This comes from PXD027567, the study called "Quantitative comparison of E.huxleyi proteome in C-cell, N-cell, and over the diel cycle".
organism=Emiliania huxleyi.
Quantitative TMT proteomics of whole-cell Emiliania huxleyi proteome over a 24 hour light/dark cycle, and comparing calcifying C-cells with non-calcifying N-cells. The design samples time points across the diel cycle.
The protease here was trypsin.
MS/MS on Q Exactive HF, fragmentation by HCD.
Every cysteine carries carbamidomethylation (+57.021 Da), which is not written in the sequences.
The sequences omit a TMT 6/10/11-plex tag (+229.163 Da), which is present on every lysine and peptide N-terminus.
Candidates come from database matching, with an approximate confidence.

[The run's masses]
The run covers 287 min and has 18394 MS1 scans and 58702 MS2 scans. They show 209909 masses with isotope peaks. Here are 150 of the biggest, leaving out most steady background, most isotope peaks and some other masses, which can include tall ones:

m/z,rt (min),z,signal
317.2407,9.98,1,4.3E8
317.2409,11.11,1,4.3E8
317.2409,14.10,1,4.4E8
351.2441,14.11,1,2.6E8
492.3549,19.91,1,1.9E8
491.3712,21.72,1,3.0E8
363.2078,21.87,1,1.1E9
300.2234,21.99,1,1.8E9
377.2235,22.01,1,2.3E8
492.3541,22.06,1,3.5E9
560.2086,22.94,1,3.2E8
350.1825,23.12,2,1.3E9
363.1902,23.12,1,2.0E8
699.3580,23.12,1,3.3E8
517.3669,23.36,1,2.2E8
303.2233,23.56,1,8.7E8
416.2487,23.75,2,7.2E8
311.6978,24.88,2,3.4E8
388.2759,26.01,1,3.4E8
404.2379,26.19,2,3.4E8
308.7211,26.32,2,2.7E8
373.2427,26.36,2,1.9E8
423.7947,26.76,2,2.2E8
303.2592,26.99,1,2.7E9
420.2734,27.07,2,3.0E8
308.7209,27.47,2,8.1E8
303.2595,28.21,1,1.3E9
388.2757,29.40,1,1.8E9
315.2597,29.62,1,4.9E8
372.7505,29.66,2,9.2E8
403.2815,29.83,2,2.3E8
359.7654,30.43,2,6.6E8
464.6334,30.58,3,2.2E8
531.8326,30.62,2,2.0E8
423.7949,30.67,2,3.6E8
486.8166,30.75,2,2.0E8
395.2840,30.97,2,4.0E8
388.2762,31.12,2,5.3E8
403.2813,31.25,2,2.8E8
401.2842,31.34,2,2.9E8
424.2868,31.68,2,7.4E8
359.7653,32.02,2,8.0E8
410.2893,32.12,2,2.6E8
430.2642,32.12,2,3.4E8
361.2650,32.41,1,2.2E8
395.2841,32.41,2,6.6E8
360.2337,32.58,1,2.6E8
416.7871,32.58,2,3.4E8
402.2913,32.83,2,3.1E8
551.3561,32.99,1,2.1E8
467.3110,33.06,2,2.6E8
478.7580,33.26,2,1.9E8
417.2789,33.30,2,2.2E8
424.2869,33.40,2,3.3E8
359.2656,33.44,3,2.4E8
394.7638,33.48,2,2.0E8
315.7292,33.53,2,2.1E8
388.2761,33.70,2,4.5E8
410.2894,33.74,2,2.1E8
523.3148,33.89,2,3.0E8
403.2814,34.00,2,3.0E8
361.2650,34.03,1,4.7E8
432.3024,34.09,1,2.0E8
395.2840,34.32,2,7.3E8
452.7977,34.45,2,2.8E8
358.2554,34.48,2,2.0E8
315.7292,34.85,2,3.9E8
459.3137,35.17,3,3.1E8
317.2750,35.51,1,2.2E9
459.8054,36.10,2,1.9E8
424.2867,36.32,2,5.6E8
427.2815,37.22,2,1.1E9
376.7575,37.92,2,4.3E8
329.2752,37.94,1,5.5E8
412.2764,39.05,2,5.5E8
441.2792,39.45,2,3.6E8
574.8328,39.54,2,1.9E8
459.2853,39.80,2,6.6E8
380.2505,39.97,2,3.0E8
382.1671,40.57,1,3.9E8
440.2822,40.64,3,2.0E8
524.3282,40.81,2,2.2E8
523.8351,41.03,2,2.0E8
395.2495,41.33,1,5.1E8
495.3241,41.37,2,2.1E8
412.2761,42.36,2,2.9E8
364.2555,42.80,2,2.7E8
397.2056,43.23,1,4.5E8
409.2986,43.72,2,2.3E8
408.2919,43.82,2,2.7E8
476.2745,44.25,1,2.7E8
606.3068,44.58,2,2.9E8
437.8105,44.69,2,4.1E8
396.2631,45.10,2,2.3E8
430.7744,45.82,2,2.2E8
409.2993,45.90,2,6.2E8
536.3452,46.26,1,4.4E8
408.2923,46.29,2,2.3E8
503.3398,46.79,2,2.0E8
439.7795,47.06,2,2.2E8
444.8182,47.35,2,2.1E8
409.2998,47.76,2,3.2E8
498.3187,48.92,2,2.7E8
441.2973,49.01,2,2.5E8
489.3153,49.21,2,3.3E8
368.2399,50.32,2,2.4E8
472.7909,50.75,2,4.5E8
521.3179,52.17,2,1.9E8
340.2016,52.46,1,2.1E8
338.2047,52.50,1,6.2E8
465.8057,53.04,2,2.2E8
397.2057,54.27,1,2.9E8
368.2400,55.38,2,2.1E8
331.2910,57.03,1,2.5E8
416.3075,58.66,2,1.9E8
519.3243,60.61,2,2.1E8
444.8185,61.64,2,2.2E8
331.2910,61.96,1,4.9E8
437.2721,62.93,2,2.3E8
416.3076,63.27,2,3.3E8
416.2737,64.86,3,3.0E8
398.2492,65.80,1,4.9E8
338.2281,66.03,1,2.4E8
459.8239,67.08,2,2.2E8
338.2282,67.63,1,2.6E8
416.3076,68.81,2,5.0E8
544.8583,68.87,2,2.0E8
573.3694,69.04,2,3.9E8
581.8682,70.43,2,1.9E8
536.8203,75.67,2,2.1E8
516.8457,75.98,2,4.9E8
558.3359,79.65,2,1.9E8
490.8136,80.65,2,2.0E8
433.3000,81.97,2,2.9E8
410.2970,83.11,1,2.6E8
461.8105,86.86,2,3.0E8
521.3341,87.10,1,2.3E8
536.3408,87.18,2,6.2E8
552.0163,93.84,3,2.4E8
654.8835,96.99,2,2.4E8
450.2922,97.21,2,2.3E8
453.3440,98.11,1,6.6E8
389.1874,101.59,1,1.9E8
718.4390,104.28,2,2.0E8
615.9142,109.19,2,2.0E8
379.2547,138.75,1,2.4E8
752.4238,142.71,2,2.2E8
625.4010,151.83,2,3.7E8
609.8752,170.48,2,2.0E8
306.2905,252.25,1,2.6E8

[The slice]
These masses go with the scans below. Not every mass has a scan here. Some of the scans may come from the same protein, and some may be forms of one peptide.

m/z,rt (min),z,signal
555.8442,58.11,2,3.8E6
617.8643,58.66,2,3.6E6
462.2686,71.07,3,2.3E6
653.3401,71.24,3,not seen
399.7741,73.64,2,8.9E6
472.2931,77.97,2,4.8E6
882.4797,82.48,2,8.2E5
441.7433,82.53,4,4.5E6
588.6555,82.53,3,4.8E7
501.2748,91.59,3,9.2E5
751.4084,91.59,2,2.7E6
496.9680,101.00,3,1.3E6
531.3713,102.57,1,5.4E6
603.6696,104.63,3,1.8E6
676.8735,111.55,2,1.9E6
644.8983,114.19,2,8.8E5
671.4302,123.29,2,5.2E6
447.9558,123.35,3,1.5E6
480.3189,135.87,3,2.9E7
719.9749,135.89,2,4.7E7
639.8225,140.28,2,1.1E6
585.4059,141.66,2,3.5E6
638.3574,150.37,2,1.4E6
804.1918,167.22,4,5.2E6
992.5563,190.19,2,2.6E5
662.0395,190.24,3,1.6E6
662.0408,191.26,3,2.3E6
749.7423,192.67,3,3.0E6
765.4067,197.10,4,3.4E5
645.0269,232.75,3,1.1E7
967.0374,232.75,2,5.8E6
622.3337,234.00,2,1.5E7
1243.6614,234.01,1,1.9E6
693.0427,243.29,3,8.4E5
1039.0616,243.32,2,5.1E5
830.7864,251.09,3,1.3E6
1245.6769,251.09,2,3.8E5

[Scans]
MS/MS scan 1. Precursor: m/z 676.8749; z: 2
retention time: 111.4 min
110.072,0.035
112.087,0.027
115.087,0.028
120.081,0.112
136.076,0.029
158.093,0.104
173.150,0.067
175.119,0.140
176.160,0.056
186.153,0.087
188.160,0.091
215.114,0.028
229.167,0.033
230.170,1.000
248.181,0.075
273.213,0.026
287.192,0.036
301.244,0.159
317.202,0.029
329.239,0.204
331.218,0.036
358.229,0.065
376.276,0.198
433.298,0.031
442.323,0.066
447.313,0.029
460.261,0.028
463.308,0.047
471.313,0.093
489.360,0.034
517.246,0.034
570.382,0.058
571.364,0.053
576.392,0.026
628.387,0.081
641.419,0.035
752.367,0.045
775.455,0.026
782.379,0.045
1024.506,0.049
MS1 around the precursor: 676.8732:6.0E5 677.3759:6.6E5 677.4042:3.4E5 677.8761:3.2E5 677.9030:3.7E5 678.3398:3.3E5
Labelled peaks:
  175.119 y1 +R
  782.379 y8
  1024.506 y10 +LE
  329.239 b1 +V
  442.323 b2 +L
  571.364 b3 +E
  628.387 b4 +G
  775.455 b5 +F
  158.093 y1-NH3
  215.114 y2-NH3
  301.244 a1
  112.087 imm. R-NH3
  120.081 imm. F
  230.170 intact tag
Best candidate: VLEGFSSATGR (confidence 99%)
Protein: ATP-dependent Clp protease proteolytic subunit (EMIHUDRAFT_365741, R1ESU8)

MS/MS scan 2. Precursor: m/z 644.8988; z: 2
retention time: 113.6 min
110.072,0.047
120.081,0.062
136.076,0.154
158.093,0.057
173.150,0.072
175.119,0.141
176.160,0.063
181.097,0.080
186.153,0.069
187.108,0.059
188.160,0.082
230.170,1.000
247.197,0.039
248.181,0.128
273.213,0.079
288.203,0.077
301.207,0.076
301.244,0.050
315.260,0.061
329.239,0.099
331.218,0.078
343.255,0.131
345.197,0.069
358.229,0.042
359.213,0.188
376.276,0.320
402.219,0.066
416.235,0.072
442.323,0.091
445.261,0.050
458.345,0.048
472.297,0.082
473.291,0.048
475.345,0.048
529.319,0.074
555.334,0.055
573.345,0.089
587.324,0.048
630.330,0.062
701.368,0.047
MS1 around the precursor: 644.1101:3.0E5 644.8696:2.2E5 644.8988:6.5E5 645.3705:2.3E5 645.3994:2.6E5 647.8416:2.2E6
Labelled peaks:
  376.276 y1 +K
  475.345 y2 +V
  345.197 b1 +D
  402.219 b2 +G
  630.330 b4 +VE
  701.368 b5 +A
  473.291 a3
  230.170 intact tag
Best candidate: DGVEALVK (confidence 99%)
Protein: CAAX prenyl protease (EHUX00137_LOCUS4923, A0A7S3RN61)

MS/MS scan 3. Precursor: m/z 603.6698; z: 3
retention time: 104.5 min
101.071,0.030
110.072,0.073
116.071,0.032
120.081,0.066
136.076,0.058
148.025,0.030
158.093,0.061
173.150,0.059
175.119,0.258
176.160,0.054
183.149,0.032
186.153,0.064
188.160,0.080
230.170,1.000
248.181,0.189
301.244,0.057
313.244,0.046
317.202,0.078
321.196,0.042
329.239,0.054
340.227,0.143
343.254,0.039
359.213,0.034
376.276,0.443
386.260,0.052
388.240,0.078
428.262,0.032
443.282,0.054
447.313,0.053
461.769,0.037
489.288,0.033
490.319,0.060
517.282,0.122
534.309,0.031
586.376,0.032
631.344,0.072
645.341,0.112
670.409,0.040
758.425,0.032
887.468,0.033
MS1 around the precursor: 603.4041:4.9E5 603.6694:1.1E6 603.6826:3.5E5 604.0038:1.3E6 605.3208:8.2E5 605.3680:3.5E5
Labelled peaks:
  175.119 y1 +R
  340.227 y3++ +FK
  461.769 y5++ +QD
  317.202 b1 +S
  388.240 b2 +A
  517.282 b3 +E
  645.341 b4 +Q
  758.425 b5 +L
  887.468 b6 +E
  158.093 y1-NH3
  489.288 a3
  101.071 imm. Q
  120.081 imm. F
  230.170 intact tag
Best candidate: SAEQLEQDFKR (confidence 99%)
Protein: ATP-dependent Clp protease proteolytic subunit (EMIHUDRAFT_365741, R1ESU8)

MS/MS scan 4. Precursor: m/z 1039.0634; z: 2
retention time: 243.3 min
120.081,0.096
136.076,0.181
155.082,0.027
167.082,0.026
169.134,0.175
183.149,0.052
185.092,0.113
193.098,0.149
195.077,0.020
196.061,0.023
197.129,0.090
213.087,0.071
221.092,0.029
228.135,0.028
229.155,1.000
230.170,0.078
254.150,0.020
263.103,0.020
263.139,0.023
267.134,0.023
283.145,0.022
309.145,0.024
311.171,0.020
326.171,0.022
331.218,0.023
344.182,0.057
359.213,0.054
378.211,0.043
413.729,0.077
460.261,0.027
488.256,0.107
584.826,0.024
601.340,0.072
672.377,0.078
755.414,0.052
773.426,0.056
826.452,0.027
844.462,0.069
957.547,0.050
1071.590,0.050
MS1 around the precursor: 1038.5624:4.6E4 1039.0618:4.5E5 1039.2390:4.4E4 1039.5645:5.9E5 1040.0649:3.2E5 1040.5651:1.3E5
Labelled peaks:
  229.155 y2 +PL
  344.182 y3 +D
  359.213 b1 +E
  488.256 b2 +E
  601.340 b3 +L
  672.377 b4 +A
  773.426 b5 +T
  844.462 b6 +A
  957.547 b7 +L
  1071.590 b8 +N
  326.171 y3-H2O
  755.414 b5-H2O
  826.452 b6-H2O
  331.218 a1
  460.261 a2
  169.134 internal PV-CO
  185.092 internal DP-CO
  193.098 internal GY-CO
  197.129 internal PV
  213.087 internal DP
  221.092 internal GY
  228.135 internal LN
  263.103 internal FD
  311.171 internal NPV
  120.081 imm. F
  136.076 imm. Y
  230.170 intact tag
Best candidate: EELATALNPVVGYFDPL (confidence 99%)
Protein: Light harvesting protein (Lhcf19_1, R1DNR0)

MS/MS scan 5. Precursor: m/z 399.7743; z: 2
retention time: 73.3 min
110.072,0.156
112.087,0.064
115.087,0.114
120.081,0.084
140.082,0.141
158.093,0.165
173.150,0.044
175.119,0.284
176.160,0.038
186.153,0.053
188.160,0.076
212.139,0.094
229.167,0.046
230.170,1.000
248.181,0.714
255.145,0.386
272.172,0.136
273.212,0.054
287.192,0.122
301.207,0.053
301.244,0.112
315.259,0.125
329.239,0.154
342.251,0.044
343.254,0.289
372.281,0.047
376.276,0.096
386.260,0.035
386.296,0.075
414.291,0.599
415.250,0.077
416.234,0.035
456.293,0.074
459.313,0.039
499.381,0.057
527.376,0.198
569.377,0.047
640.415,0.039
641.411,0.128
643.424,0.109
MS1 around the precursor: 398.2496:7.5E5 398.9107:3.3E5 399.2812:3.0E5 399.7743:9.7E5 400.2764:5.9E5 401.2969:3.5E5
Labelled peaks: none
Best candidate: no reliable match

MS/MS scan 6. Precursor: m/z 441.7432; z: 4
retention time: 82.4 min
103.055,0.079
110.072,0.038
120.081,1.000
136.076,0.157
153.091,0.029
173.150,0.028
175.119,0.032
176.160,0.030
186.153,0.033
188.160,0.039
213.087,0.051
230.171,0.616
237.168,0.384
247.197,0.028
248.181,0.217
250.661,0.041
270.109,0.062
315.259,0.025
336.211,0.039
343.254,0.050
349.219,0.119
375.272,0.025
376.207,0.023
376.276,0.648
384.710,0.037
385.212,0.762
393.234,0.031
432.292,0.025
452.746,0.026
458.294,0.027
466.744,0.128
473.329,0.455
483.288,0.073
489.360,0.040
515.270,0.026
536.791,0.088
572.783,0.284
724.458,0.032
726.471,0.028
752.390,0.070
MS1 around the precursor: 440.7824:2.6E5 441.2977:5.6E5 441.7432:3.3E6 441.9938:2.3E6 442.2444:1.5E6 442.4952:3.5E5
Labelled peaks:
  376.276 y1 +K
  473.329 y2 +P
  237.168 y2++
  250.661 b3++ +GGR
  385.212 b6++ +PGD
  466.744 b7++ +Y
  515.270 b8++ +P
  572.783 b9++ +D
  483.288 b3-NH3
  752.390 b6-NH3
  376.207 b6-H2O++
  213.087 internal PD
  270.109 internal PGD
  120.081 imm. F
  136.076 imm. Y
  230.171 intact tag
Best candidate: GGRPGDYPDFPK (confidence 99%)
Protein: Light harvesting protein (Lhcf19_1, R1DNR0)

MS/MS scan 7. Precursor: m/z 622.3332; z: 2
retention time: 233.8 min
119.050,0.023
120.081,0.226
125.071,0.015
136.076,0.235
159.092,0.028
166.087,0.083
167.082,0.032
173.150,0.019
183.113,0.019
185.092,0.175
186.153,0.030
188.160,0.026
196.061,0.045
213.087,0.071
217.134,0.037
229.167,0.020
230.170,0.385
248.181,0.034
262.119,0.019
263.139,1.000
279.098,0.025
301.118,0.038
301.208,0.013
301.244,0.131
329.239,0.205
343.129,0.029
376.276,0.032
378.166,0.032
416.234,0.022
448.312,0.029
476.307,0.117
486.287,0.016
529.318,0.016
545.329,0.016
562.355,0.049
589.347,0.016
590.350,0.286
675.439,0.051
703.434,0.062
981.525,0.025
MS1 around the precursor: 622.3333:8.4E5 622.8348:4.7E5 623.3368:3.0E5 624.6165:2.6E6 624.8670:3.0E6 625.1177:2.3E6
Labelled peaks:
  166.087 y1 +F
  263.139 y2 +P
  378.166 y3 +D
  329.239 b1 +V
  476.307 b2 +F
  590.350 b3 +N
  703.434 b4 +L
  981.525 b6 +YD
  301.244 a1
  448.312 a2
  562.355 a3
  675.439 a4
  185.092 internal DP-CO
  213.087 internal DP
  262.119 internal FN
  279.098 internal YD
  120.081 imm. F
  136.076 imm. Y
  230.170 intact tag
Best candidate: VFNLYDPF (confidence 99%)
Protein: Light harvesting protein (Lhcf19_1, R1DNR0)

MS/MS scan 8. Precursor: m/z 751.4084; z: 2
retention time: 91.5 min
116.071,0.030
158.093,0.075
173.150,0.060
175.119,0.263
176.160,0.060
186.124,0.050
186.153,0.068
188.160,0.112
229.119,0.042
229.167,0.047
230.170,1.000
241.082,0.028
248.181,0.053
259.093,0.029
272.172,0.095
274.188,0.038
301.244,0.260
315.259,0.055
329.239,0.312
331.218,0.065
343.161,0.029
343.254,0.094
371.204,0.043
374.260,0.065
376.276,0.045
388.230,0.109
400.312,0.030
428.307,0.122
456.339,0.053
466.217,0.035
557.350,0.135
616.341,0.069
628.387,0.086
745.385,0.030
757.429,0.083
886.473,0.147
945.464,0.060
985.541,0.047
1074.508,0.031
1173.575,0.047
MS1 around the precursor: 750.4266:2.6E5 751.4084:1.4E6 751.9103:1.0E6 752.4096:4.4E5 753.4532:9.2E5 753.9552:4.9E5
Labelled peaks:
  175.119 y1 +R
  274.188 y2 +V
  388.230 y3 +N
  616.341 y5 +VE
  745.385 y6 +E
  945.464 y8 +AE
  1074.508 y9 +E
  1173.575 y10 +V
  329.239 b1 +V
  428.307 b2 +V
  557.350 b3 +E
  628.387 b4 +A
  757.429 b5 +E
  886.473 b6 +E
  985.541 b7 +V
  158.093 y1-NH3
  371.204 y3-NH3
  301.244 a1
  400.312 a2
  229.119 internal VE
  241.082 internal EE-H2O
  259.093 internal EE
  343.161 internal VEN
  230.170 intact tag
Best candidate: VVEAEEVENVR (confidence 99%)
Protein: Uncharacterized protein (EMIHUDRAFT_433714, R1FCT1)

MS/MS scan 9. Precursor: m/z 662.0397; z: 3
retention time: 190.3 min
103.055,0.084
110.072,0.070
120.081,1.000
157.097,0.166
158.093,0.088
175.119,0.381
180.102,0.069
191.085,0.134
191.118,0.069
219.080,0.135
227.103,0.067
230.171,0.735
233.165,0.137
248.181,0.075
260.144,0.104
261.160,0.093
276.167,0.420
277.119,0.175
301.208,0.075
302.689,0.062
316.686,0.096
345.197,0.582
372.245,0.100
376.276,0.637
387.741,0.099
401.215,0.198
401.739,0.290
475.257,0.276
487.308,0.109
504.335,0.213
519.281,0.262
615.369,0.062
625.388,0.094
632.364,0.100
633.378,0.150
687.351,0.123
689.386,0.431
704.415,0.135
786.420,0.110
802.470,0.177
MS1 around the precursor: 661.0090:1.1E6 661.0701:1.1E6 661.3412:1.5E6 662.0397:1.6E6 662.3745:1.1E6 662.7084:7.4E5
Labelled peaks:
  376.276 y1 +K
  504.335 y2 +Q
  633.378 y3 +E
  704.415 y4 +A
  301.208 b1 +A
  372.245 b2 +A
  519.281 b3 +M[Oxidation]
  632.364 b4 +I
  689.386 b5 +G
  802.470 b6 +I
  487.308 y2-NH3
  615.369 y3-H2O
  625.388 b5-CH4SO
  191.085 internal AM[Oxidation]-CO
  219.080 internal AM[Oxidation]
  233.165 internal FL-CO
  261.160 internal FL
  120.081 imm. F
  230.171 intact tag
Best candidate: AAM[Oxidation]IGIM[Oxidation]AFLAEQK (confidence 99%)
Protein: Light harvesting protein (Lhcf19_1, R1DNR0)

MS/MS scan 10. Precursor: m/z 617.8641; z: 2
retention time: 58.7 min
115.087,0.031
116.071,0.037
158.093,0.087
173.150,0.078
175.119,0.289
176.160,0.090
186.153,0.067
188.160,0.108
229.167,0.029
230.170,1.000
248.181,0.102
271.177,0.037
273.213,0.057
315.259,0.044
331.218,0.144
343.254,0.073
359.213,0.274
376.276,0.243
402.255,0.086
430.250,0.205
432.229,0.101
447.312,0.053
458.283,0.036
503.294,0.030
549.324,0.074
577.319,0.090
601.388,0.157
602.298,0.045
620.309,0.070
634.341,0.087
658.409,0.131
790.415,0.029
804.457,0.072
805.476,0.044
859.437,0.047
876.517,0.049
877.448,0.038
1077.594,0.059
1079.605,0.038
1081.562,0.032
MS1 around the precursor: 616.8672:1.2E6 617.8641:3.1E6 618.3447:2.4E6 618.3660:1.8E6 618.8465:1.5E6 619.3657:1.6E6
Labelled peaks:
  376.276 y1 +K
  447.312 y2 +A
  601.388 y4 +PG
  658.409 y5 +G
  805.476 y6 +F
  876.517 y7 +A
  359.213 b1 +E
  430.250 b2 +A
  577.319 b3 +F
  634.341 b4 +G
  331.218 a1
  402.255 a2
  549.324 a3
  230.170 intact tag
Best candidate: EAFGPGAK (confidence 99%)
Protein: Uncharacterized protein (EMIHUDRAFT_433714, R1FCT1)
Probably mixed in: SDTSIGSALR, charge 2, m/z 618.34; its peaks: y1 175.119, b2 432.229, y5 503.294, b4 620.309, b6 790.415, y8 804.457, b7 877.448

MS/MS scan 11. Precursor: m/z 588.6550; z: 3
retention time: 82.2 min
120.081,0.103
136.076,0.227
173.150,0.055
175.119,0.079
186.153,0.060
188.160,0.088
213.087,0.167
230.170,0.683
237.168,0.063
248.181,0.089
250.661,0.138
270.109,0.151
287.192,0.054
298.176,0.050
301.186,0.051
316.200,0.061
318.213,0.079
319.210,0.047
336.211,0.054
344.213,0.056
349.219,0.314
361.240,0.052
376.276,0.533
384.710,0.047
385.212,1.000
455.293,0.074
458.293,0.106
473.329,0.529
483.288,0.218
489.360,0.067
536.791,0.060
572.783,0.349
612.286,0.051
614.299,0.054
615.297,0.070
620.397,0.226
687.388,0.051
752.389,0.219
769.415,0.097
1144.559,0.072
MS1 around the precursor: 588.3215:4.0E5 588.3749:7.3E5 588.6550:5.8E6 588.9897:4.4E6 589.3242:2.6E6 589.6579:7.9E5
The same neutral mass as scan 6, in a different charge state and at about the same time. Shared peaks include that scan's b3++, b6++, b9++, y1, y2 and y2++.
Labelled peaks:
  376.276 y1 +K
  473.329 y2 +P
  237.168 y2++
  620.397 y3 +F
  287.192 b1 +G
  344.213 b2 +G
  250.661 b3++ +R
  769.415 b6 +PGD
  385.212 b6++
  1144.559 b9 +YPD
  572.783 b9++
  483.288 b3-NH3
  752.389 b6-NH3
  213.087 internal PD
  270.109 internal PGD
  120.081 imm. F
  136.076 imm. Y
  230.170 intact tag
Best candidate: GGRPGDYPDFPK (confidence 99%)
Protein: Light harvesting protein (Lhcf19_1, R1DNR0)

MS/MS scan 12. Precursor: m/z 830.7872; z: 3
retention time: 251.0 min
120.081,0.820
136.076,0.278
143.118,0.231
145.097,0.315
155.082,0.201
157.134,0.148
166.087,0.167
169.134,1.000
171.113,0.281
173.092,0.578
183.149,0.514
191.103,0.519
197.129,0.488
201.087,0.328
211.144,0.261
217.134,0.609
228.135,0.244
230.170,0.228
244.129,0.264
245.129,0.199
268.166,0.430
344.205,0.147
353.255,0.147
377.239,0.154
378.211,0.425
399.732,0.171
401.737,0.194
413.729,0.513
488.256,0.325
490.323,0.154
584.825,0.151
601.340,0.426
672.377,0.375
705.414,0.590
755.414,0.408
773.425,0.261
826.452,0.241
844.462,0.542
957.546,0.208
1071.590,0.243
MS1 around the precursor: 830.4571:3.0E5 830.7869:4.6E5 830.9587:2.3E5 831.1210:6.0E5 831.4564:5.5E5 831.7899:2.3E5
Relative to scan 4, this peptide measures about 413.23 Da heavier. The peaks in common include that scan's b2, b3, b4, b5, b6, b7 and b8.
Labelled peaks:
  191.103 y2 +TA
  488.256 b2 +EE
  601.340 b3 +L
  672.377 b4 +A
  773.425 b5 +T
  844.462 b6 +A
  957.546 b7 +L
  1071.590 b8 +N
  173.092 y2-H2O
  244.129 y3-H2O
  755.414 b5-H2O
  826.452 b6-H2O
  268.166 internal PLG
  120.081 imm. F
  136.076 imm. Y
  230.170 intact tag
Best candidate: EELATALNPVVGYFDPLGLATA (confidence 90%)
Protein: Light harvesting protein (Lhcf19_1, R1DNR0)

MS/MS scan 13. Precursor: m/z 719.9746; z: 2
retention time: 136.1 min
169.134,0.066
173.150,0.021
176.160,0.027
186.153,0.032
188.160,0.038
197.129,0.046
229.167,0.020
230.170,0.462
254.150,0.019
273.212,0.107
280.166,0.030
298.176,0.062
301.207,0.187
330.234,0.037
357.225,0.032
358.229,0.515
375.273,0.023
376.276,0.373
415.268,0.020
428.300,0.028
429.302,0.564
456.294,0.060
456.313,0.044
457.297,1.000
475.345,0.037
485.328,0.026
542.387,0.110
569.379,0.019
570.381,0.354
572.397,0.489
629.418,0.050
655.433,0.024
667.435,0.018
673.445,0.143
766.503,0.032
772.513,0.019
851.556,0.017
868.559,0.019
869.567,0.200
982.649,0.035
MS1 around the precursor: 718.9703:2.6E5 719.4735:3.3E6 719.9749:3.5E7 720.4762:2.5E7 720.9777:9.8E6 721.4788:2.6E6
Labelled peaks:
  376.276 y1 +K
  475.345 y2 +V
  572.397 y3 +P
  673.445 y4 +T
  772.513 y5 +V
  869.567 y6 +P
  982.649 y7 +I
  301.207 b1 +A
  358.229 b2 +G
  457.297 b3 +V
  570.381 b4 +I
  667.435 b5 +P
  766.503 b6 +V
  655.433 y4-H2O
  851.556 y6-H2O
  273.212 a1
  330.234 a2
  429.302 a3
  542.387 a4
  169.134 internal PV-CO
  197.129 internal PV
  280.166 internal PVT-H2O
  298.176 internal PVT
  230.170 intact tag
Best candidate: AGVIPVTPVK (confidence 99%)
Protein: Light harvesting protein (Lhcf19_1, R1DNR0)

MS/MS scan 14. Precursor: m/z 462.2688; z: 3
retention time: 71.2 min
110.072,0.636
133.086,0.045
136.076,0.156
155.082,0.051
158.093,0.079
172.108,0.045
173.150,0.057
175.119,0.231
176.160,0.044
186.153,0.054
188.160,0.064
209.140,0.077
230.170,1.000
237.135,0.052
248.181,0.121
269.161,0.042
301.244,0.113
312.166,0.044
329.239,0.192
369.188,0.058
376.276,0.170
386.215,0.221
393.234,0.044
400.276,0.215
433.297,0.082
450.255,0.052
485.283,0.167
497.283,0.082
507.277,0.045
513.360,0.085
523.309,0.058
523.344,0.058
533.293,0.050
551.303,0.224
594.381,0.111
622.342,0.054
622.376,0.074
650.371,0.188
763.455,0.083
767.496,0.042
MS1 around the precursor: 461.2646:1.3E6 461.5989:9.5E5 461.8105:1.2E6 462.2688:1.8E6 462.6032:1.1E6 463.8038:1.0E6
Labelled peaks:
  175.119 y1 +R
  386.215 y4 +GPG
  485.283 y5 +V
  622.342 y6 +H
  393.234 b1 +Y
  450.255 b2 +G
  551.303 b3 +T
  650.371 b4 +V
  763.455 b5 +L
  158.093 y1-NH3
  312.166 y3-NH3
  369.188 y4-NH3
  533.293 b3-H2O
  523.309 a3
  622.376 a4
  155.082 internal GP
  209.140 internal HV-CO
  237.135 internal HV
  110.072 imm. H
  136.076 imm. Y
  230.170 intact tag
Best candidate: YGTVLHVGPGR (confidence 99%)
Protein: Peptidylprolyl isomerase (EHUX00137_LOCUS47336, R1ENQ7)

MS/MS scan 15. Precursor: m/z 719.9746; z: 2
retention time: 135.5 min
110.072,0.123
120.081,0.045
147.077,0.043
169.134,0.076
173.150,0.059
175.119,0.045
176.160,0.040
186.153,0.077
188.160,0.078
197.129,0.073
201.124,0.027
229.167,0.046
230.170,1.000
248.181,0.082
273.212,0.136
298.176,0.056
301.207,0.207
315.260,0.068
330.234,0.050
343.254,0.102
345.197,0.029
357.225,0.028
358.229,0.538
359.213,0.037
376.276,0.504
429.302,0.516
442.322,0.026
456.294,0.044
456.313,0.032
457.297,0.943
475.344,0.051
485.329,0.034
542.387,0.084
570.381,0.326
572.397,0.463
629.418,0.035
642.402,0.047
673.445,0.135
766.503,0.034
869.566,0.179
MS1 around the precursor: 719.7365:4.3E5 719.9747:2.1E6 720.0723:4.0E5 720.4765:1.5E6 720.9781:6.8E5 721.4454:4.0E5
The same precursor as scan 13. The peaks in common include scan 13's b3, b4, b6, y1, y2, y3, y4 and y6.
Labelled peaks:
  376.276 y1 +K
  475.344 y2 +V
  572.397 y3 +P
  673.445 y4 +T
  869.566 y6 +PV
  301.207 b1 +A
  358.229 b2 +G
  457.297 b3 +V
  570.381 b4 +I
  766.503 b6 +PV
  273.212 a1
  330.234 a2
  429.302 a3
  542.387 a4
  169.134 internal PV-CO
  197.129 internal PV
  201.124 internal VT
  298.176 internal PVT
  230.170 intact tag
Best candidate: AGVIPVTPVK (confidence 99%)
Protein: Light harvesting protein (Lhcf19_1, R1DNR0)

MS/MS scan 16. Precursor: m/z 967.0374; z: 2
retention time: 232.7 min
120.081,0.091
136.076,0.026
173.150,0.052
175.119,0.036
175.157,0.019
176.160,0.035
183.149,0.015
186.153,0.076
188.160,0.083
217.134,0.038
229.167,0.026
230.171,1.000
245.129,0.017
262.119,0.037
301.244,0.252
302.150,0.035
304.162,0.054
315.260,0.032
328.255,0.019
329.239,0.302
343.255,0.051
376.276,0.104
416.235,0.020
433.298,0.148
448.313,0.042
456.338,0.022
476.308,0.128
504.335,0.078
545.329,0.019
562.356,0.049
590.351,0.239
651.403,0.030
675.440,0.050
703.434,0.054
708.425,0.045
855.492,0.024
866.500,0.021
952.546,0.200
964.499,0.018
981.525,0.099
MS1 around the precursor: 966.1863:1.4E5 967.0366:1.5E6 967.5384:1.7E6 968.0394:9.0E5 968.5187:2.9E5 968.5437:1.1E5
Compared with scan 7, the neutral mass is about 689.41 Da heavier. The peaks in common include scan 7's b1, b2, b3, b4 and b6. Moved by the same mass: scan 7's y1 to 855.492 (y6 here), y2 to 952.546 (y7 here).
Labelled peaks:
  376.276 y1 +K
  433.298 y2 +G
  504.335 y3 +A
  651.403 y4 +F
  708.425 y5 +G
  855.492 y6 +F
  952.546 y7 +P
  329.239 b1 +V
  476.308 b2 +F
  590.351 b3 +N
  703.434 b4 +L
  866.500 b5 +Y
  981.525 b6 +D
  964.499 b6-NH3
  301.244 a1
  448.313 a2
  562.356 a3
  675.440 a4
  217.134 internal PF-CO
  245.129 internal PF
  262.119 internal FN
  302.150 internal PFG
  120.081 imm. F
  136.076 imm. Y
  230.171 intact tag
Best candidate: VFNLYDPFGFAGK (confidence 99%)
Protein: Light harvesting protein (Lhcf19_1, R1DNR0)

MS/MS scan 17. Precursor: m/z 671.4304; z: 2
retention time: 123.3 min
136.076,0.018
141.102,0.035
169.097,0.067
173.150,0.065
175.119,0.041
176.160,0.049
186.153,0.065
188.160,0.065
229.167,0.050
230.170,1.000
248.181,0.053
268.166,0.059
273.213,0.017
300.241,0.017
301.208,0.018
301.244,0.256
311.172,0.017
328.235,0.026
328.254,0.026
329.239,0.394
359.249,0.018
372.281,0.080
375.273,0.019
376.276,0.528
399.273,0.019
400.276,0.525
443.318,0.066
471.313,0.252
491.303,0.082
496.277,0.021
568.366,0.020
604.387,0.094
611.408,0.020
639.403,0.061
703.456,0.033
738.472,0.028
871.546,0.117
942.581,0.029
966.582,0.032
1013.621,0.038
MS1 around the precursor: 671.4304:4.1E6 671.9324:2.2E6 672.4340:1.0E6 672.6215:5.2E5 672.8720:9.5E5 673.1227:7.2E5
Labelled peaks:
  376.276 y1 +K
  491.303 y2 +D
  604.387 y3 +L
  703.456 y4 +V
  871.546 y6 +PA
  942.581 y7 +A
  1013.621 y8 +A
  329.239 b1 +V
  400.276 b2 +A
  471.313 b3 +A
  568.366 b4 +P
  639.403 b5 +A
  738.472 b6 +V
  966.582 b8 +LD
  359.249 y1-NH3
  301.244 a1
  372.281 a2
  443.318 a3
  611.408 a5
  141.102 internal AP-CO
  169.097 internal AP
  268.166 internal PAV
  311.172 internal AAPA
  496.277 internal PAVLD
  230.170 intact tag
Best candidate: VAAPAVLDK (confidence 99%)
Protein: Acyl-CoA synthetase, long-chain (EMIHUDRAFT_225887, R1DNL9)

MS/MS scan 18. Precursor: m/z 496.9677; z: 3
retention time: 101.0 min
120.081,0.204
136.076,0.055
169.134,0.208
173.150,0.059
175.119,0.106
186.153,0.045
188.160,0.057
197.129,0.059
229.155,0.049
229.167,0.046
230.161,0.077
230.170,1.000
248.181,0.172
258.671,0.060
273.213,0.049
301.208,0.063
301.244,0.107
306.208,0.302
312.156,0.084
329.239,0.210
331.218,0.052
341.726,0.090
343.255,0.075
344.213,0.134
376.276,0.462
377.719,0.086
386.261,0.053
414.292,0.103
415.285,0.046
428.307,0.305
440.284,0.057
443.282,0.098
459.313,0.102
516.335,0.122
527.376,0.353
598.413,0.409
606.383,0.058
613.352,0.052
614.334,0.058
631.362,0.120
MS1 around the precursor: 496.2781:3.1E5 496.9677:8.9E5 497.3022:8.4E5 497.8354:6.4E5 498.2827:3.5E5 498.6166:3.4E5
Labelled peaks:
  376.276 y1 +K
  329.239 b1 +V
  428.307 b2 +V
  527.376 b3 +V
  598.413 b4 +A
  459.313 y2-CH4SO
  516.335 y3-CH4SO
  631.362 y4-CH4SO
  301.244 a1
  312.156 internal PVD
  230.170 intact tag
Best candidate: VVVAPVDGM[Oxidation]K (confidence 70%)
Protein: Peptidylprolyl isomerase (EHUX00137_LOCUS47336, R1ENQ7), if the peptide is right

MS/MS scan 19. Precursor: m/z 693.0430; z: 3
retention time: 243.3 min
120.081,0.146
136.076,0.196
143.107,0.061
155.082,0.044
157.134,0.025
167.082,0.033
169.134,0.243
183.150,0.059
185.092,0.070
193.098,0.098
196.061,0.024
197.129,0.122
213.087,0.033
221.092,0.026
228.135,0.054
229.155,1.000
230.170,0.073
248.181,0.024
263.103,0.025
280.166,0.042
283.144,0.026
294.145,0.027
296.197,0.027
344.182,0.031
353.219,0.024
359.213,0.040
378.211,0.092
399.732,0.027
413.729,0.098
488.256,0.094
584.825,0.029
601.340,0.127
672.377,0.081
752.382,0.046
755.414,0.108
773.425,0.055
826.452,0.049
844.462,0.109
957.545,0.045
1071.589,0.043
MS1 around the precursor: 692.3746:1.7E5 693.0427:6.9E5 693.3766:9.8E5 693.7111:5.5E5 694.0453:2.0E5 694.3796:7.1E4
The same neutral mass as scan 4, at another charge and at about the same time. Shared peaks include that scan's b3, b4, b5, b6, b7, b8, y2 and y3.
Labelled peaks:
  229.155 y2 +PL
  344.182 y3 +D
  359.213 b1 +E
  488.256 b2 +E
  601.340 b3 +L
  672.377 b4 +A
  773.425 b5 +T
  844.462 b6 +A
  957.545 b7 +L
  1071.589 b8 +N
  755.414 b5-H2O
  826.452 b6-H2O
  169.134 internal PV-CO
  185.092 internal DP-CO
  193.098 internal GY-CO
  197.129 internal PV
  213.087 internal DP
  221.092 internal GY
  228.135 internal LN
  263.103 internal FD
  296.197 internal PVV
  353.219 internal PVVG
  120.081 imm. F
  136.076 imm. Y
  230.170 intact tag
Best candidate: EELATALNPVVGYFDPL (confidence 99%)
Protein: Light harvesting protein (Lhcf19_1, R1DNR0)

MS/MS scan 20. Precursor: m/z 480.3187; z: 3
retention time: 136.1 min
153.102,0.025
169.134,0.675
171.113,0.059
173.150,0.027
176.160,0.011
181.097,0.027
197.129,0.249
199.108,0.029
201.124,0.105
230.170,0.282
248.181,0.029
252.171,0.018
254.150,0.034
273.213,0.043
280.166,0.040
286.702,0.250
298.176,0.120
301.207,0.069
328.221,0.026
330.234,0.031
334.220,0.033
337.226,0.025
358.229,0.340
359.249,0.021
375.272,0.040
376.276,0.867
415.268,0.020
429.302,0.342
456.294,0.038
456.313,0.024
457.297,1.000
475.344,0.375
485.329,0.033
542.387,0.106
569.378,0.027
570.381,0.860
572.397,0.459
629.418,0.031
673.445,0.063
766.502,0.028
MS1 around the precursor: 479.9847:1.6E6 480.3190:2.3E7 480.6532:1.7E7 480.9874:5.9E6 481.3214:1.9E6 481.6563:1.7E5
Same neutral mass as scan 13, at another charge and at about the same time. Shared peaks include that scan's b2, b3, b4, b6, y1, y2, y3 and y4.
Labelled peaks:
  376.276 y1 +K
  475.344 y2 +V
  572.397 y3 +P
  286.702 y3++
  673.445 y4 +T
  337.226 y4++
  301.207 b1 +A
  358.229 b2 +G
  457.297 b3 +V
  570.381 b4 +I
  766.502 b6 +PV
  359.249 y1-NH3
  328.221 y4-H2O++
  273.213 a1
  330.234 a2
  429.302 a3
  542.387 a4
  169.134 internal PV-CO
  171.113 internal TP-CO
  181.097 internal TP-H2O
  197.129 internal PV
  199.108 internal TP
  201.124 internal VT
  280.166 internal PVT-H2O
  298.176 internal PVT
  230.170 intact tag
Best candidate: AGVIPVTPVK (confidence 99%)
Protein: Light harvesting protein (Lhcf19_1, R1DNR0)

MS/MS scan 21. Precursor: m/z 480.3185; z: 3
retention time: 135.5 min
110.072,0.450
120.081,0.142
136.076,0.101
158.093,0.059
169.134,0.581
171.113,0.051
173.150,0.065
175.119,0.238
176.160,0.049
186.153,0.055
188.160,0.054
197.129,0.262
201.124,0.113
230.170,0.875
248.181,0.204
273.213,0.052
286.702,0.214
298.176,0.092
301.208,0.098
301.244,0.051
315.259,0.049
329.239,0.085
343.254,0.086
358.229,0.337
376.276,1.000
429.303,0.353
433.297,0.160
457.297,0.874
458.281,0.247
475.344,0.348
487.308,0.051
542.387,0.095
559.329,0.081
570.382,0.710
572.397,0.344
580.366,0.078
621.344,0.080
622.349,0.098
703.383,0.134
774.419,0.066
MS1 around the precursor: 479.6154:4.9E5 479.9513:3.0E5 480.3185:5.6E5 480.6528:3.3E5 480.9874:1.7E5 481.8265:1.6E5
The same precursor as scan 20. The peaks in common include scan 20's b1, b2, b3, b4, y1, y2, y3 and y3++.
Labelled peaks:
  376.276 y1 +K
  475.344 y2 +V
  572.397 y3 +P
  286.702 y3++
  301.208 b1 +A
  358.229 b2 +G
  457.297 b3 +V
  570.382 b4 +I
  273.213 a1
  429.303 a3
  542.387 a4
  169.134 internal PV-CO
  197.129 internal PV
  201.124 internal VT
  298.176 internal PVT
  230.170 intact tag
Best candidate: AGVIPVTPVK (confidence 99%)
Protein: Light harvesting protein (Lhcf19_1, R1DNR0)

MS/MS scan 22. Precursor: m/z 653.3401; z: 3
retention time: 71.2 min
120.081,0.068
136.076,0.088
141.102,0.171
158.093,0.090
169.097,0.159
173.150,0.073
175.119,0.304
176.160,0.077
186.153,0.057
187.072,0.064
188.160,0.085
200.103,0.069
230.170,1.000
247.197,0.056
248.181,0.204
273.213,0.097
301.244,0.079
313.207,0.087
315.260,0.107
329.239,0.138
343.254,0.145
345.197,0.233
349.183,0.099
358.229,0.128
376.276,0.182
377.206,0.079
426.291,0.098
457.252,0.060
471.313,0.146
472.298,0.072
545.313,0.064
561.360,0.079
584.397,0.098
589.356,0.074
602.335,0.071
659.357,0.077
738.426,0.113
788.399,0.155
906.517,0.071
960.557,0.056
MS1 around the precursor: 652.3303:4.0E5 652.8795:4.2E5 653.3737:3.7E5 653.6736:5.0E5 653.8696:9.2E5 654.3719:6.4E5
Labelled peaks:
  175.119 y1 +R
  329.239 b1 +V
  545.313 b3 +SE
  602.335 b4 +G
  659.357 b5 +G
  788.399 b6 +E
  158.093 y1-NH3
  457.252 y5-CH4SO
  738.426 y8-CH4SO
  906.517 y10-CH4SO
  301.244 a1
  230.170 intact tag
Best candidate: VSEGGEAQPAPALAAGM[Oxidation]R isolated at M+1 (confidence 75%); QAQAREQEEAERQR (confidence 10%)
Protein: Peptidylprolyl isomerase (EHUX00137_LOCUS47336, R1ENQ7), if the peptide is right

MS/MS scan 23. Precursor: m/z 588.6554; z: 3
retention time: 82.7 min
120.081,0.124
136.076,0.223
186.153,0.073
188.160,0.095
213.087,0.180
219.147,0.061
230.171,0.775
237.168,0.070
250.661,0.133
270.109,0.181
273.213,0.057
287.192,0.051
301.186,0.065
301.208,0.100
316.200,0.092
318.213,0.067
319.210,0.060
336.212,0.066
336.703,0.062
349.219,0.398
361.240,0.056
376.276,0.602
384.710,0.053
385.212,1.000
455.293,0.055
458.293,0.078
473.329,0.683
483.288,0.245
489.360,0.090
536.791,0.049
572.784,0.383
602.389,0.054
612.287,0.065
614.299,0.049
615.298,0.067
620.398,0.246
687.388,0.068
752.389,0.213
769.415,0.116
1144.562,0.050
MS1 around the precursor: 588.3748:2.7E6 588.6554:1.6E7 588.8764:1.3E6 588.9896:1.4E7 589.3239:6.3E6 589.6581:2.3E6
Same neutral mass as scan 6, at another charge and at about the same time. The peaks in common include that scan's b3++, b6++, b9++, y1, y2 and y2++.
Labelled peaks:
  376.276 y1 +K
  473.329 y2 +P
  237.168 y2++
  620.398 y3 +F
  287.192 b1 +G
  250.661 b3++ +GR
  769.415 b6 +PGD
  385.212 b6++
  1144.562 b9 +YPD
  572.784 b9++
  602.389 y3-H2O
  483.288 b3-NH3
  752.389 b6-NH3
  213.087 internal PD
  270.109 internal PGD
  120.081 imm. F
  136.076 imm. Y
  230.171 intact tag
Best candidate: GGRPGDYPDFPK (confidence 99%)
Protein: Light harvesting protein (Lhcf19_1, R1DNR0)

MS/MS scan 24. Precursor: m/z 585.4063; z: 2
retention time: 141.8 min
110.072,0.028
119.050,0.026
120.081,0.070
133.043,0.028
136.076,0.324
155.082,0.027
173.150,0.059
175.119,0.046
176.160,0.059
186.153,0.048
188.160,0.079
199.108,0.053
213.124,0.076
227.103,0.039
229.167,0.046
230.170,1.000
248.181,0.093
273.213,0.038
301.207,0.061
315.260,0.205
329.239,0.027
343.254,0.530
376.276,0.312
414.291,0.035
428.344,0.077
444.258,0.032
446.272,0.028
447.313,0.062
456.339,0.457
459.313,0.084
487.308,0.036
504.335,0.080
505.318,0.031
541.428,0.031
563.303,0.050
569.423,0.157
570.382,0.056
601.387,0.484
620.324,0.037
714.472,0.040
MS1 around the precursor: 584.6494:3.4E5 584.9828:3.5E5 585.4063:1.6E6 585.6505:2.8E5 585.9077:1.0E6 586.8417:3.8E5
Labelled peaks:
  376.276 y1 +K
  447.313 y2 +A
  504.335 y3 +G
  601.387 y4 +P
  714.472 y5 +L
  343.254 b1 +L
  456.339 b2 +L
  569.423 b3 +L
  487.308 y3-NH3
  315.260 a1
  428.344 a2
  541.428 a3
  155.082 internal PG
  230.170 intact tag
Best candidate: LLLPGAK (confidence 90%)
Protein: ATP-dependent Clp protease proteolytic subunit (EMIHUDRAFT_365741, R1ESU8)

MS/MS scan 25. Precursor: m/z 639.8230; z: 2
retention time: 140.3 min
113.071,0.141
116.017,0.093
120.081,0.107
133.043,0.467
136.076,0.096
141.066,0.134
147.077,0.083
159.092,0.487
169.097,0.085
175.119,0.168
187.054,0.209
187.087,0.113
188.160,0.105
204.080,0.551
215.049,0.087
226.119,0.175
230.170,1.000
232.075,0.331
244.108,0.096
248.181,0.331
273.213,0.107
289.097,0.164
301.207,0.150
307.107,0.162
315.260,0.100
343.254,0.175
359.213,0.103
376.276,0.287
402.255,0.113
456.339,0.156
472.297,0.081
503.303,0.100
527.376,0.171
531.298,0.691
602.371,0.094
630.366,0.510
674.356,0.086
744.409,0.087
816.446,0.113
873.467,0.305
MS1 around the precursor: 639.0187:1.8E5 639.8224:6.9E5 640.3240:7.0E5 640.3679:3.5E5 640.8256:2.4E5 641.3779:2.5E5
Labelled peaks:
  147.077 y2 +AG
  307.107 y3 +C
  301.207 b1 +A
  402.255 b2 +T
  531.298 b3 +E
  630.366 b4 +V
  816.446 b5 +W
  873.467 b6 +G
  289.097 y3-H2O
  273.213 a1
  503.303 a3
  602.371 a4
  133.043 imm. C(cam)
  159.092 imm. W
  230.170 intact tag
Best candidate: ATEVWGVCAG (confidence 98%)
Protein: Peptidylprolyl isomerase (EHUX00137_LOCUS47336, R1ENQ7)

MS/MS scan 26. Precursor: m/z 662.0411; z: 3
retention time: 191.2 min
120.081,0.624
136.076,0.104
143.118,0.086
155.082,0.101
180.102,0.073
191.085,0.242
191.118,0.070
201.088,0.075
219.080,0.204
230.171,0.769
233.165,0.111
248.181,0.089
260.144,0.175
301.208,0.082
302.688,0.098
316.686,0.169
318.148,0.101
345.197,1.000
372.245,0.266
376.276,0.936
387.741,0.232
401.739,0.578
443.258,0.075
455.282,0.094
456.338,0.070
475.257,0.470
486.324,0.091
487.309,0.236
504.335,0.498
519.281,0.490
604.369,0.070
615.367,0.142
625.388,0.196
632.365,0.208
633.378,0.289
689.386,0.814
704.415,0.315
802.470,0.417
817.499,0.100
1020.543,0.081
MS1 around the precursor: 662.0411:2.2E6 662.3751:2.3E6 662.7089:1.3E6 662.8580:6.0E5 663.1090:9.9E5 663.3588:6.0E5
Same precursor as scan 9. Recurring here: scan 9's b3, b4, b5, b6, y1, y2, y3 and y4.
Labelled peaks:
  376.276 y1 +K
  504.335 y2 +Q
  633.378 y3 +E
  704.415 y4 +A
  817.499 y5 +L
  301.208 b1 +A
  372.245 b2 +A
  519.281 b3 +M[Oxidation]
  632.365 b4 +I
  689.386 b5 +G
  802.470 b6 +I
  1020.543 b8 +M[Oxidation]A
  486.324 y2-H2O
  487.309 y2-NH3
  615.367 y3-H2O
  455.282 b3-CH4SO
  625.388 b5-CH4SO
  604.369 a4
  191.085 internal AM[Oxidation]-CO
  201.088 internal AE
  219.080 internal AM[Oxidation]
  318.148 internal M[Oxidation]IG
  120.081 imm. F
  230.171 intact tag
Best candidate: AAM[Oxidation]IGIM[Oxidation]AFLAEQK (confidence 99%)
Protein: Light harvesting protein (Lhcf19_1, R1DNR0)

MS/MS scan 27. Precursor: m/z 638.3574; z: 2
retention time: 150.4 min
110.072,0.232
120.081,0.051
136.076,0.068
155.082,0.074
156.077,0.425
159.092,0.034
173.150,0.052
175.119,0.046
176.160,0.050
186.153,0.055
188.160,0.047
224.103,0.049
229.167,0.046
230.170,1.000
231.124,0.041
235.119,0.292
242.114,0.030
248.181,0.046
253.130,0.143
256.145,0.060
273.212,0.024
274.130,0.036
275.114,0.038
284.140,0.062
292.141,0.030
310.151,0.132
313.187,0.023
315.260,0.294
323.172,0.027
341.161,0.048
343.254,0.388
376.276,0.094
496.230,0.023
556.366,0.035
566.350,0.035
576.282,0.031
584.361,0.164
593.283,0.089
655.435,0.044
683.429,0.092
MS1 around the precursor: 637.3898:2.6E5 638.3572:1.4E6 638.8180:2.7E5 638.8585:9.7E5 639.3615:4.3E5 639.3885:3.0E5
Labelled peaks:
  156.077 y1 +H
  253.130 y2 +P
  310.151 y3 +G
  496.230 y4 +W
  593.283 y5 +P
  343.254 b1 +I
  584.361 b4 +PGS
  683.429 b5 +V
  235.119 y2-H2O
  292.141 y3-H2O
  566.350 b4-H2O
  315.260 a1
  556.366 a4
  655.435 a5
  155.082 internal PG
  224.103 internal PGS-H2O
  242.114 internal PGS
  256.145 internal PW-CO
  284.140 internal PW
  341.161 internal PWG
  110.072 imm. H
  159.092 imm. W
  230.170 intact tag
Best candidate: IPGSVPWGPH (confidence 99%)
Protein: Light harvesting protein (Lhcf19_1, R1DNR0)

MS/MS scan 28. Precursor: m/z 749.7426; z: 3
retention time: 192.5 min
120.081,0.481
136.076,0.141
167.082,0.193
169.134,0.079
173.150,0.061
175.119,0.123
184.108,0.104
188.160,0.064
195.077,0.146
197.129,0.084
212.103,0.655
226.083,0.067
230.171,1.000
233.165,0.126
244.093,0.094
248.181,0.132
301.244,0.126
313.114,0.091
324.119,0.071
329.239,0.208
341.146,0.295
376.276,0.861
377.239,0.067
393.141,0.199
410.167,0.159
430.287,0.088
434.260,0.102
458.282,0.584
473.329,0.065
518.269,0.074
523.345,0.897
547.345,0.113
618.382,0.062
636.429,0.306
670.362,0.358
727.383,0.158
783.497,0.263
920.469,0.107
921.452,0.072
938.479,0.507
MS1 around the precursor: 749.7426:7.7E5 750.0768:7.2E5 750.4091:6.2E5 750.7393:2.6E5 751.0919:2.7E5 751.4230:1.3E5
Labelled peaks:
  376.276 y1 +K
  523.345 y2 +F
  636.429 y3 +L
  783.497 y4 +F
  329.239 b1 +V
  458.282 b2 +E
  670.362 b4 +PD
  727.383 b5 +G
  938.479 b7 +PN
  920.469 b7-H2O
  921.452 b7-NH3
  301.244 a1
  430.287 a2
  184.108 internal PN-CO
  212.103 internal PN
  226.083 internal NE-H2O
  244.093 internal NE
  341.146 internal PNE
  120.081 imm. F
  230.171 intact tag
Best candidate: VEPDGPNPNESVFLFK (confidence 99%)
Protein: Peptidylprolyl isomerase (EHUX00137_LOCUS47336, R1ENQ7)

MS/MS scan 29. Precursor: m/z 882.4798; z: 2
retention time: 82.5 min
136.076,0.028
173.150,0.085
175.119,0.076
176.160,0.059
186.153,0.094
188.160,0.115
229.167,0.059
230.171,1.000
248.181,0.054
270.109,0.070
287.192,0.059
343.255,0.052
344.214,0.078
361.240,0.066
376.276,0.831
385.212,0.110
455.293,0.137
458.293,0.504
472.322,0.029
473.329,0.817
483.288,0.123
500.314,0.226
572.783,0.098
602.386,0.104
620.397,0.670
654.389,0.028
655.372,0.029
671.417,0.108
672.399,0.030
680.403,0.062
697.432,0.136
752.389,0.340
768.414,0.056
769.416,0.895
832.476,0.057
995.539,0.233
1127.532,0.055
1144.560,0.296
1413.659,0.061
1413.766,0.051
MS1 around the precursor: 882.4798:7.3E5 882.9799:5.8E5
Same neutral mass as scan 23, at another charge and at about the same time. Recurring here: that scan's b1, b6, b6++, b9, b9++, y1, y2 and y3.
Labelled peaks:
  376.276 y1 +K
  473.329 y2 +P
  620.397 y3 +F
  832.476 y5 +PD
  995.539 y6 +Y
  287.192 b1 +G
  344.214 b2 +G
  500.314 b3 +R
  654.389 b5 +PG
  769.416 b6 +D
  385.212 b6++
  1144.560 b9 +YPD
  572.783 b9++
  602.386 y3-H2O
  483.288 b3-NH3
  752.389 b6-NH3
  1127.532 b9-NH3
  472.322 a3
  270.109 internal PGD
  136.076 imm. Y
  230.171 intact tag
Best candidate: GGRPGDYPDFPK (confidence 99%)
Protein: Light harvesting protein (Lhcf19_1, R1DNR0)

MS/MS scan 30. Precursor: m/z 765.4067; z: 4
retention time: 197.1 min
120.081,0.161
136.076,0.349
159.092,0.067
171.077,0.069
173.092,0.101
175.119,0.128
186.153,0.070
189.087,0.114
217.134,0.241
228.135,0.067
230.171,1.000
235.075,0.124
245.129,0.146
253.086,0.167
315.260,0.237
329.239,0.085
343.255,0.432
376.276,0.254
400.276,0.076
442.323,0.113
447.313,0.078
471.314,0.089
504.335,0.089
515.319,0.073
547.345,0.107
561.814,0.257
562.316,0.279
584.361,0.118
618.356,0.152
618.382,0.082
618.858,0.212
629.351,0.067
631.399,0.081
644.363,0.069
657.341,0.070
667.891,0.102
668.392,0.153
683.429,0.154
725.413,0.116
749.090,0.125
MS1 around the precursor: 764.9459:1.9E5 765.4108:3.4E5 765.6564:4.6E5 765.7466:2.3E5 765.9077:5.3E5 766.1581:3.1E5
Compared with scan 27, this peptide measures about 1782.90 Da heavier. Recurring here: scan 27's b1, b4 and b5.
Labelled peaks:
  253.086 y2 +M[Oxidation]S
  343.255 b1 +I
  584.361 b4 +PGS
  683.429 b5 +V
  629.351 b10++
  749.090 b17+++
  189.087 y2-CH4SO
  235.075 y2-H2O
  315.260 a1
  618.382 internal KPY
  120.081 imm. F
  136.076 imm. Y
  159.092 imm. W
  230.171 intact tag
Best candidate: IPGSVPWGPHLKPYAGEVM[Oxidation]APFM[Oxidation]S (confidence 80%)
Protein: Light harvesting protein (Lhcf19_1, R1DNR0), if the peptide is right

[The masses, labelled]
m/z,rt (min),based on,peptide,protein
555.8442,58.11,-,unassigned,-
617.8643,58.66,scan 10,EAFGPGAK,Uncharacterized protein (R1FCT1)
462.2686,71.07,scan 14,YGTVLHVGPGR,Peptidylprolyl isomerase (R1ENQ7)
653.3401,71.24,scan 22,VSEGGEAQPAPALAAGM[Oxidation]R isolated at M+1 (uncertain),"Peptidylprolyl isomerase (R1ENQ7), if the peptide is right"
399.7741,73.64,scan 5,unassigned,-
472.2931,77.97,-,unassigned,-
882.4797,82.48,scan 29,GGRPGDYPDFPK,Light harvesting protein (R1DNR0)
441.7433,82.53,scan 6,GGRPGDYPDFPK,Light harvesting protein (R1DNR0)
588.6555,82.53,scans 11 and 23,GGRPGDYPDFPK,Light harvesting protein (R1DNR0)
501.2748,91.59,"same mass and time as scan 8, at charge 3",VVEAEEVENVR,Uncharacterized protein (R1FCT1)
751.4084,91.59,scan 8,VVEAEEVENVR,Uncharacterized protein (R1FCT1)
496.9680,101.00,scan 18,VVVAPVDGM[Oxidation]K (uncertain),"Peptidylprolyl isomerase (R1ENQ7), if the peptide is right"
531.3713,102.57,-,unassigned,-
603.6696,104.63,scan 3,SAEQLEQDFKR,ATP-dependent Clp protease proteolytic subunit (R1ESU8)
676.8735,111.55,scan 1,VLEGFSSATGR,ATP-dependent Clp protease proteolytic subunit (R1ESU8)
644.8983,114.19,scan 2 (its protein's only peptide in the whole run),DGVEALVK,CAAX prenyl protease (A0A7S3RN61) (rests on one peptide)
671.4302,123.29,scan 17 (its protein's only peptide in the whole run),VAAPAVLDK,"Acyl-CoA synthetase, long-chain (R1DNL9) (rests on one peptide)"
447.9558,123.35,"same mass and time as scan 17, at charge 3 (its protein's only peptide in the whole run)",VAAPAVLDK,"Acyl-CoA synthetase, long-chain (R1DNL9) (rests on one peptide)"
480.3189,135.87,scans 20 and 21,AGVIPVTPVK,Light harvesting protein (R1DNR0)
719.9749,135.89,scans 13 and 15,AGVIPVTPVK,Light harvesting protein (R1DNR0)
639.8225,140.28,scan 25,ATEVWGVCAG,Peptidylprolyl isomerase (R1ENQ7)
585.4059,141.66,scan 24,LLLPGAK,ATP-dependent Clp protease proteolytic subunit (R1ESU8)
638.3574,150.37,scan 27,IPGSVPWGPH,Light harvesting protein (R1DNR0)
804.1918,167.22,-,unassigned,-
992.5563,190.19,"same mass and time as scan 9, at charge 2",AAM[Oxidation]IGIM[Oxidation]AFLAEQK,Light harvesting protein (R1DNR0)
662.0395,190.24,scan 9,AAM[Oxidation]IGIM[Oxidation]AFLAEQK,Light harvesting protein (R1DNR0)
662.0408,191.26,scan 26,AAM[Oxidation]IGIM[Oxidation]AFLAEQK,Light harvesting protein (R1DNR0)
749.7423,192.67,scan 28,VEPDGPNPNESVFLFK,Peptidylprolyl isomerase (R1ENQ7)
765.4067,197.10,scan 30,IPGSVPWGPHLKPYAGEVM[Oxidation]APFM[Oxidation]S (uncertain),"Light harvesting protein (R1DNR0), if the peptide is right"
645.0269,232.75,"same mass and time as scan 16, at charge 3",VFNLYDPFGFAGK,Light harvesting protein (R1DNR0)
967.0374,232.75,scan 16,VFNLYDPFGFAGK,Light harvesting protein (R1DNR0)
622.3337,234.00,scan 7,VFNLYDPF,Light harvesting protein (R1DNR0)
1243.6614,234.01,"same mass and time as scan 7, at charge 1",VFNLYDPF,Light harvesting protein (R1DNR0)
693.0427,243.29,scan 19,EELATALNPVVGYFDPL,Light harvesting protein (R1DNR0)
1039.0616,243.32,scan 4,EELATALNPVVGYFDPL,Light harvesting protein (R1DNR0)
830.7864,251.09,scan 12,EELATALNPVVGYFDPLGLATA,Light harvesting protein (R1DNR0)
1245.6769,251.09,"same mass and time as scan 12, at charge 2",EELATALNPVVGYFDPLGLATA,Light harvesting protein (R1DNR0)

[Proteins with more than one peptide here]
- Scans 1, 3 and 24: 3 peptides of ATP-dependent Clp protease proteolytic subunit (EMIHUDRAFT_365741, R1ESU8). These scans cover residues 193-214 and 232-238 of its 254 residues.
- Scans 4, 6, 7, 9, 11, 12, 13, 15, 16, 19, 20, 21, 23, 26, 27 and 29: 8 peptides of Light harvesting protein (Lhcf19_1, R1DNR0). These scans cover residues 38-59, 155-189 and 208-231 of its 245 residues. Scan 30 may belong here too.
- Scans 8 and 10: 2 peptides of Uncharacterized protein (EMIHUDRAFT_433714, R1FCT1). These scans cover residues 34-44 and 78-85 of its 354 residues.
- Scans 14, 25 and 28: 3 peptides of Peptidylprolyl isomerase (EHUX00137_LOCUS47336, R1ENQ7). These scans cover residues 90-100 and 129-154 of its 154 residues. Scans 18 and 22 may belong here too.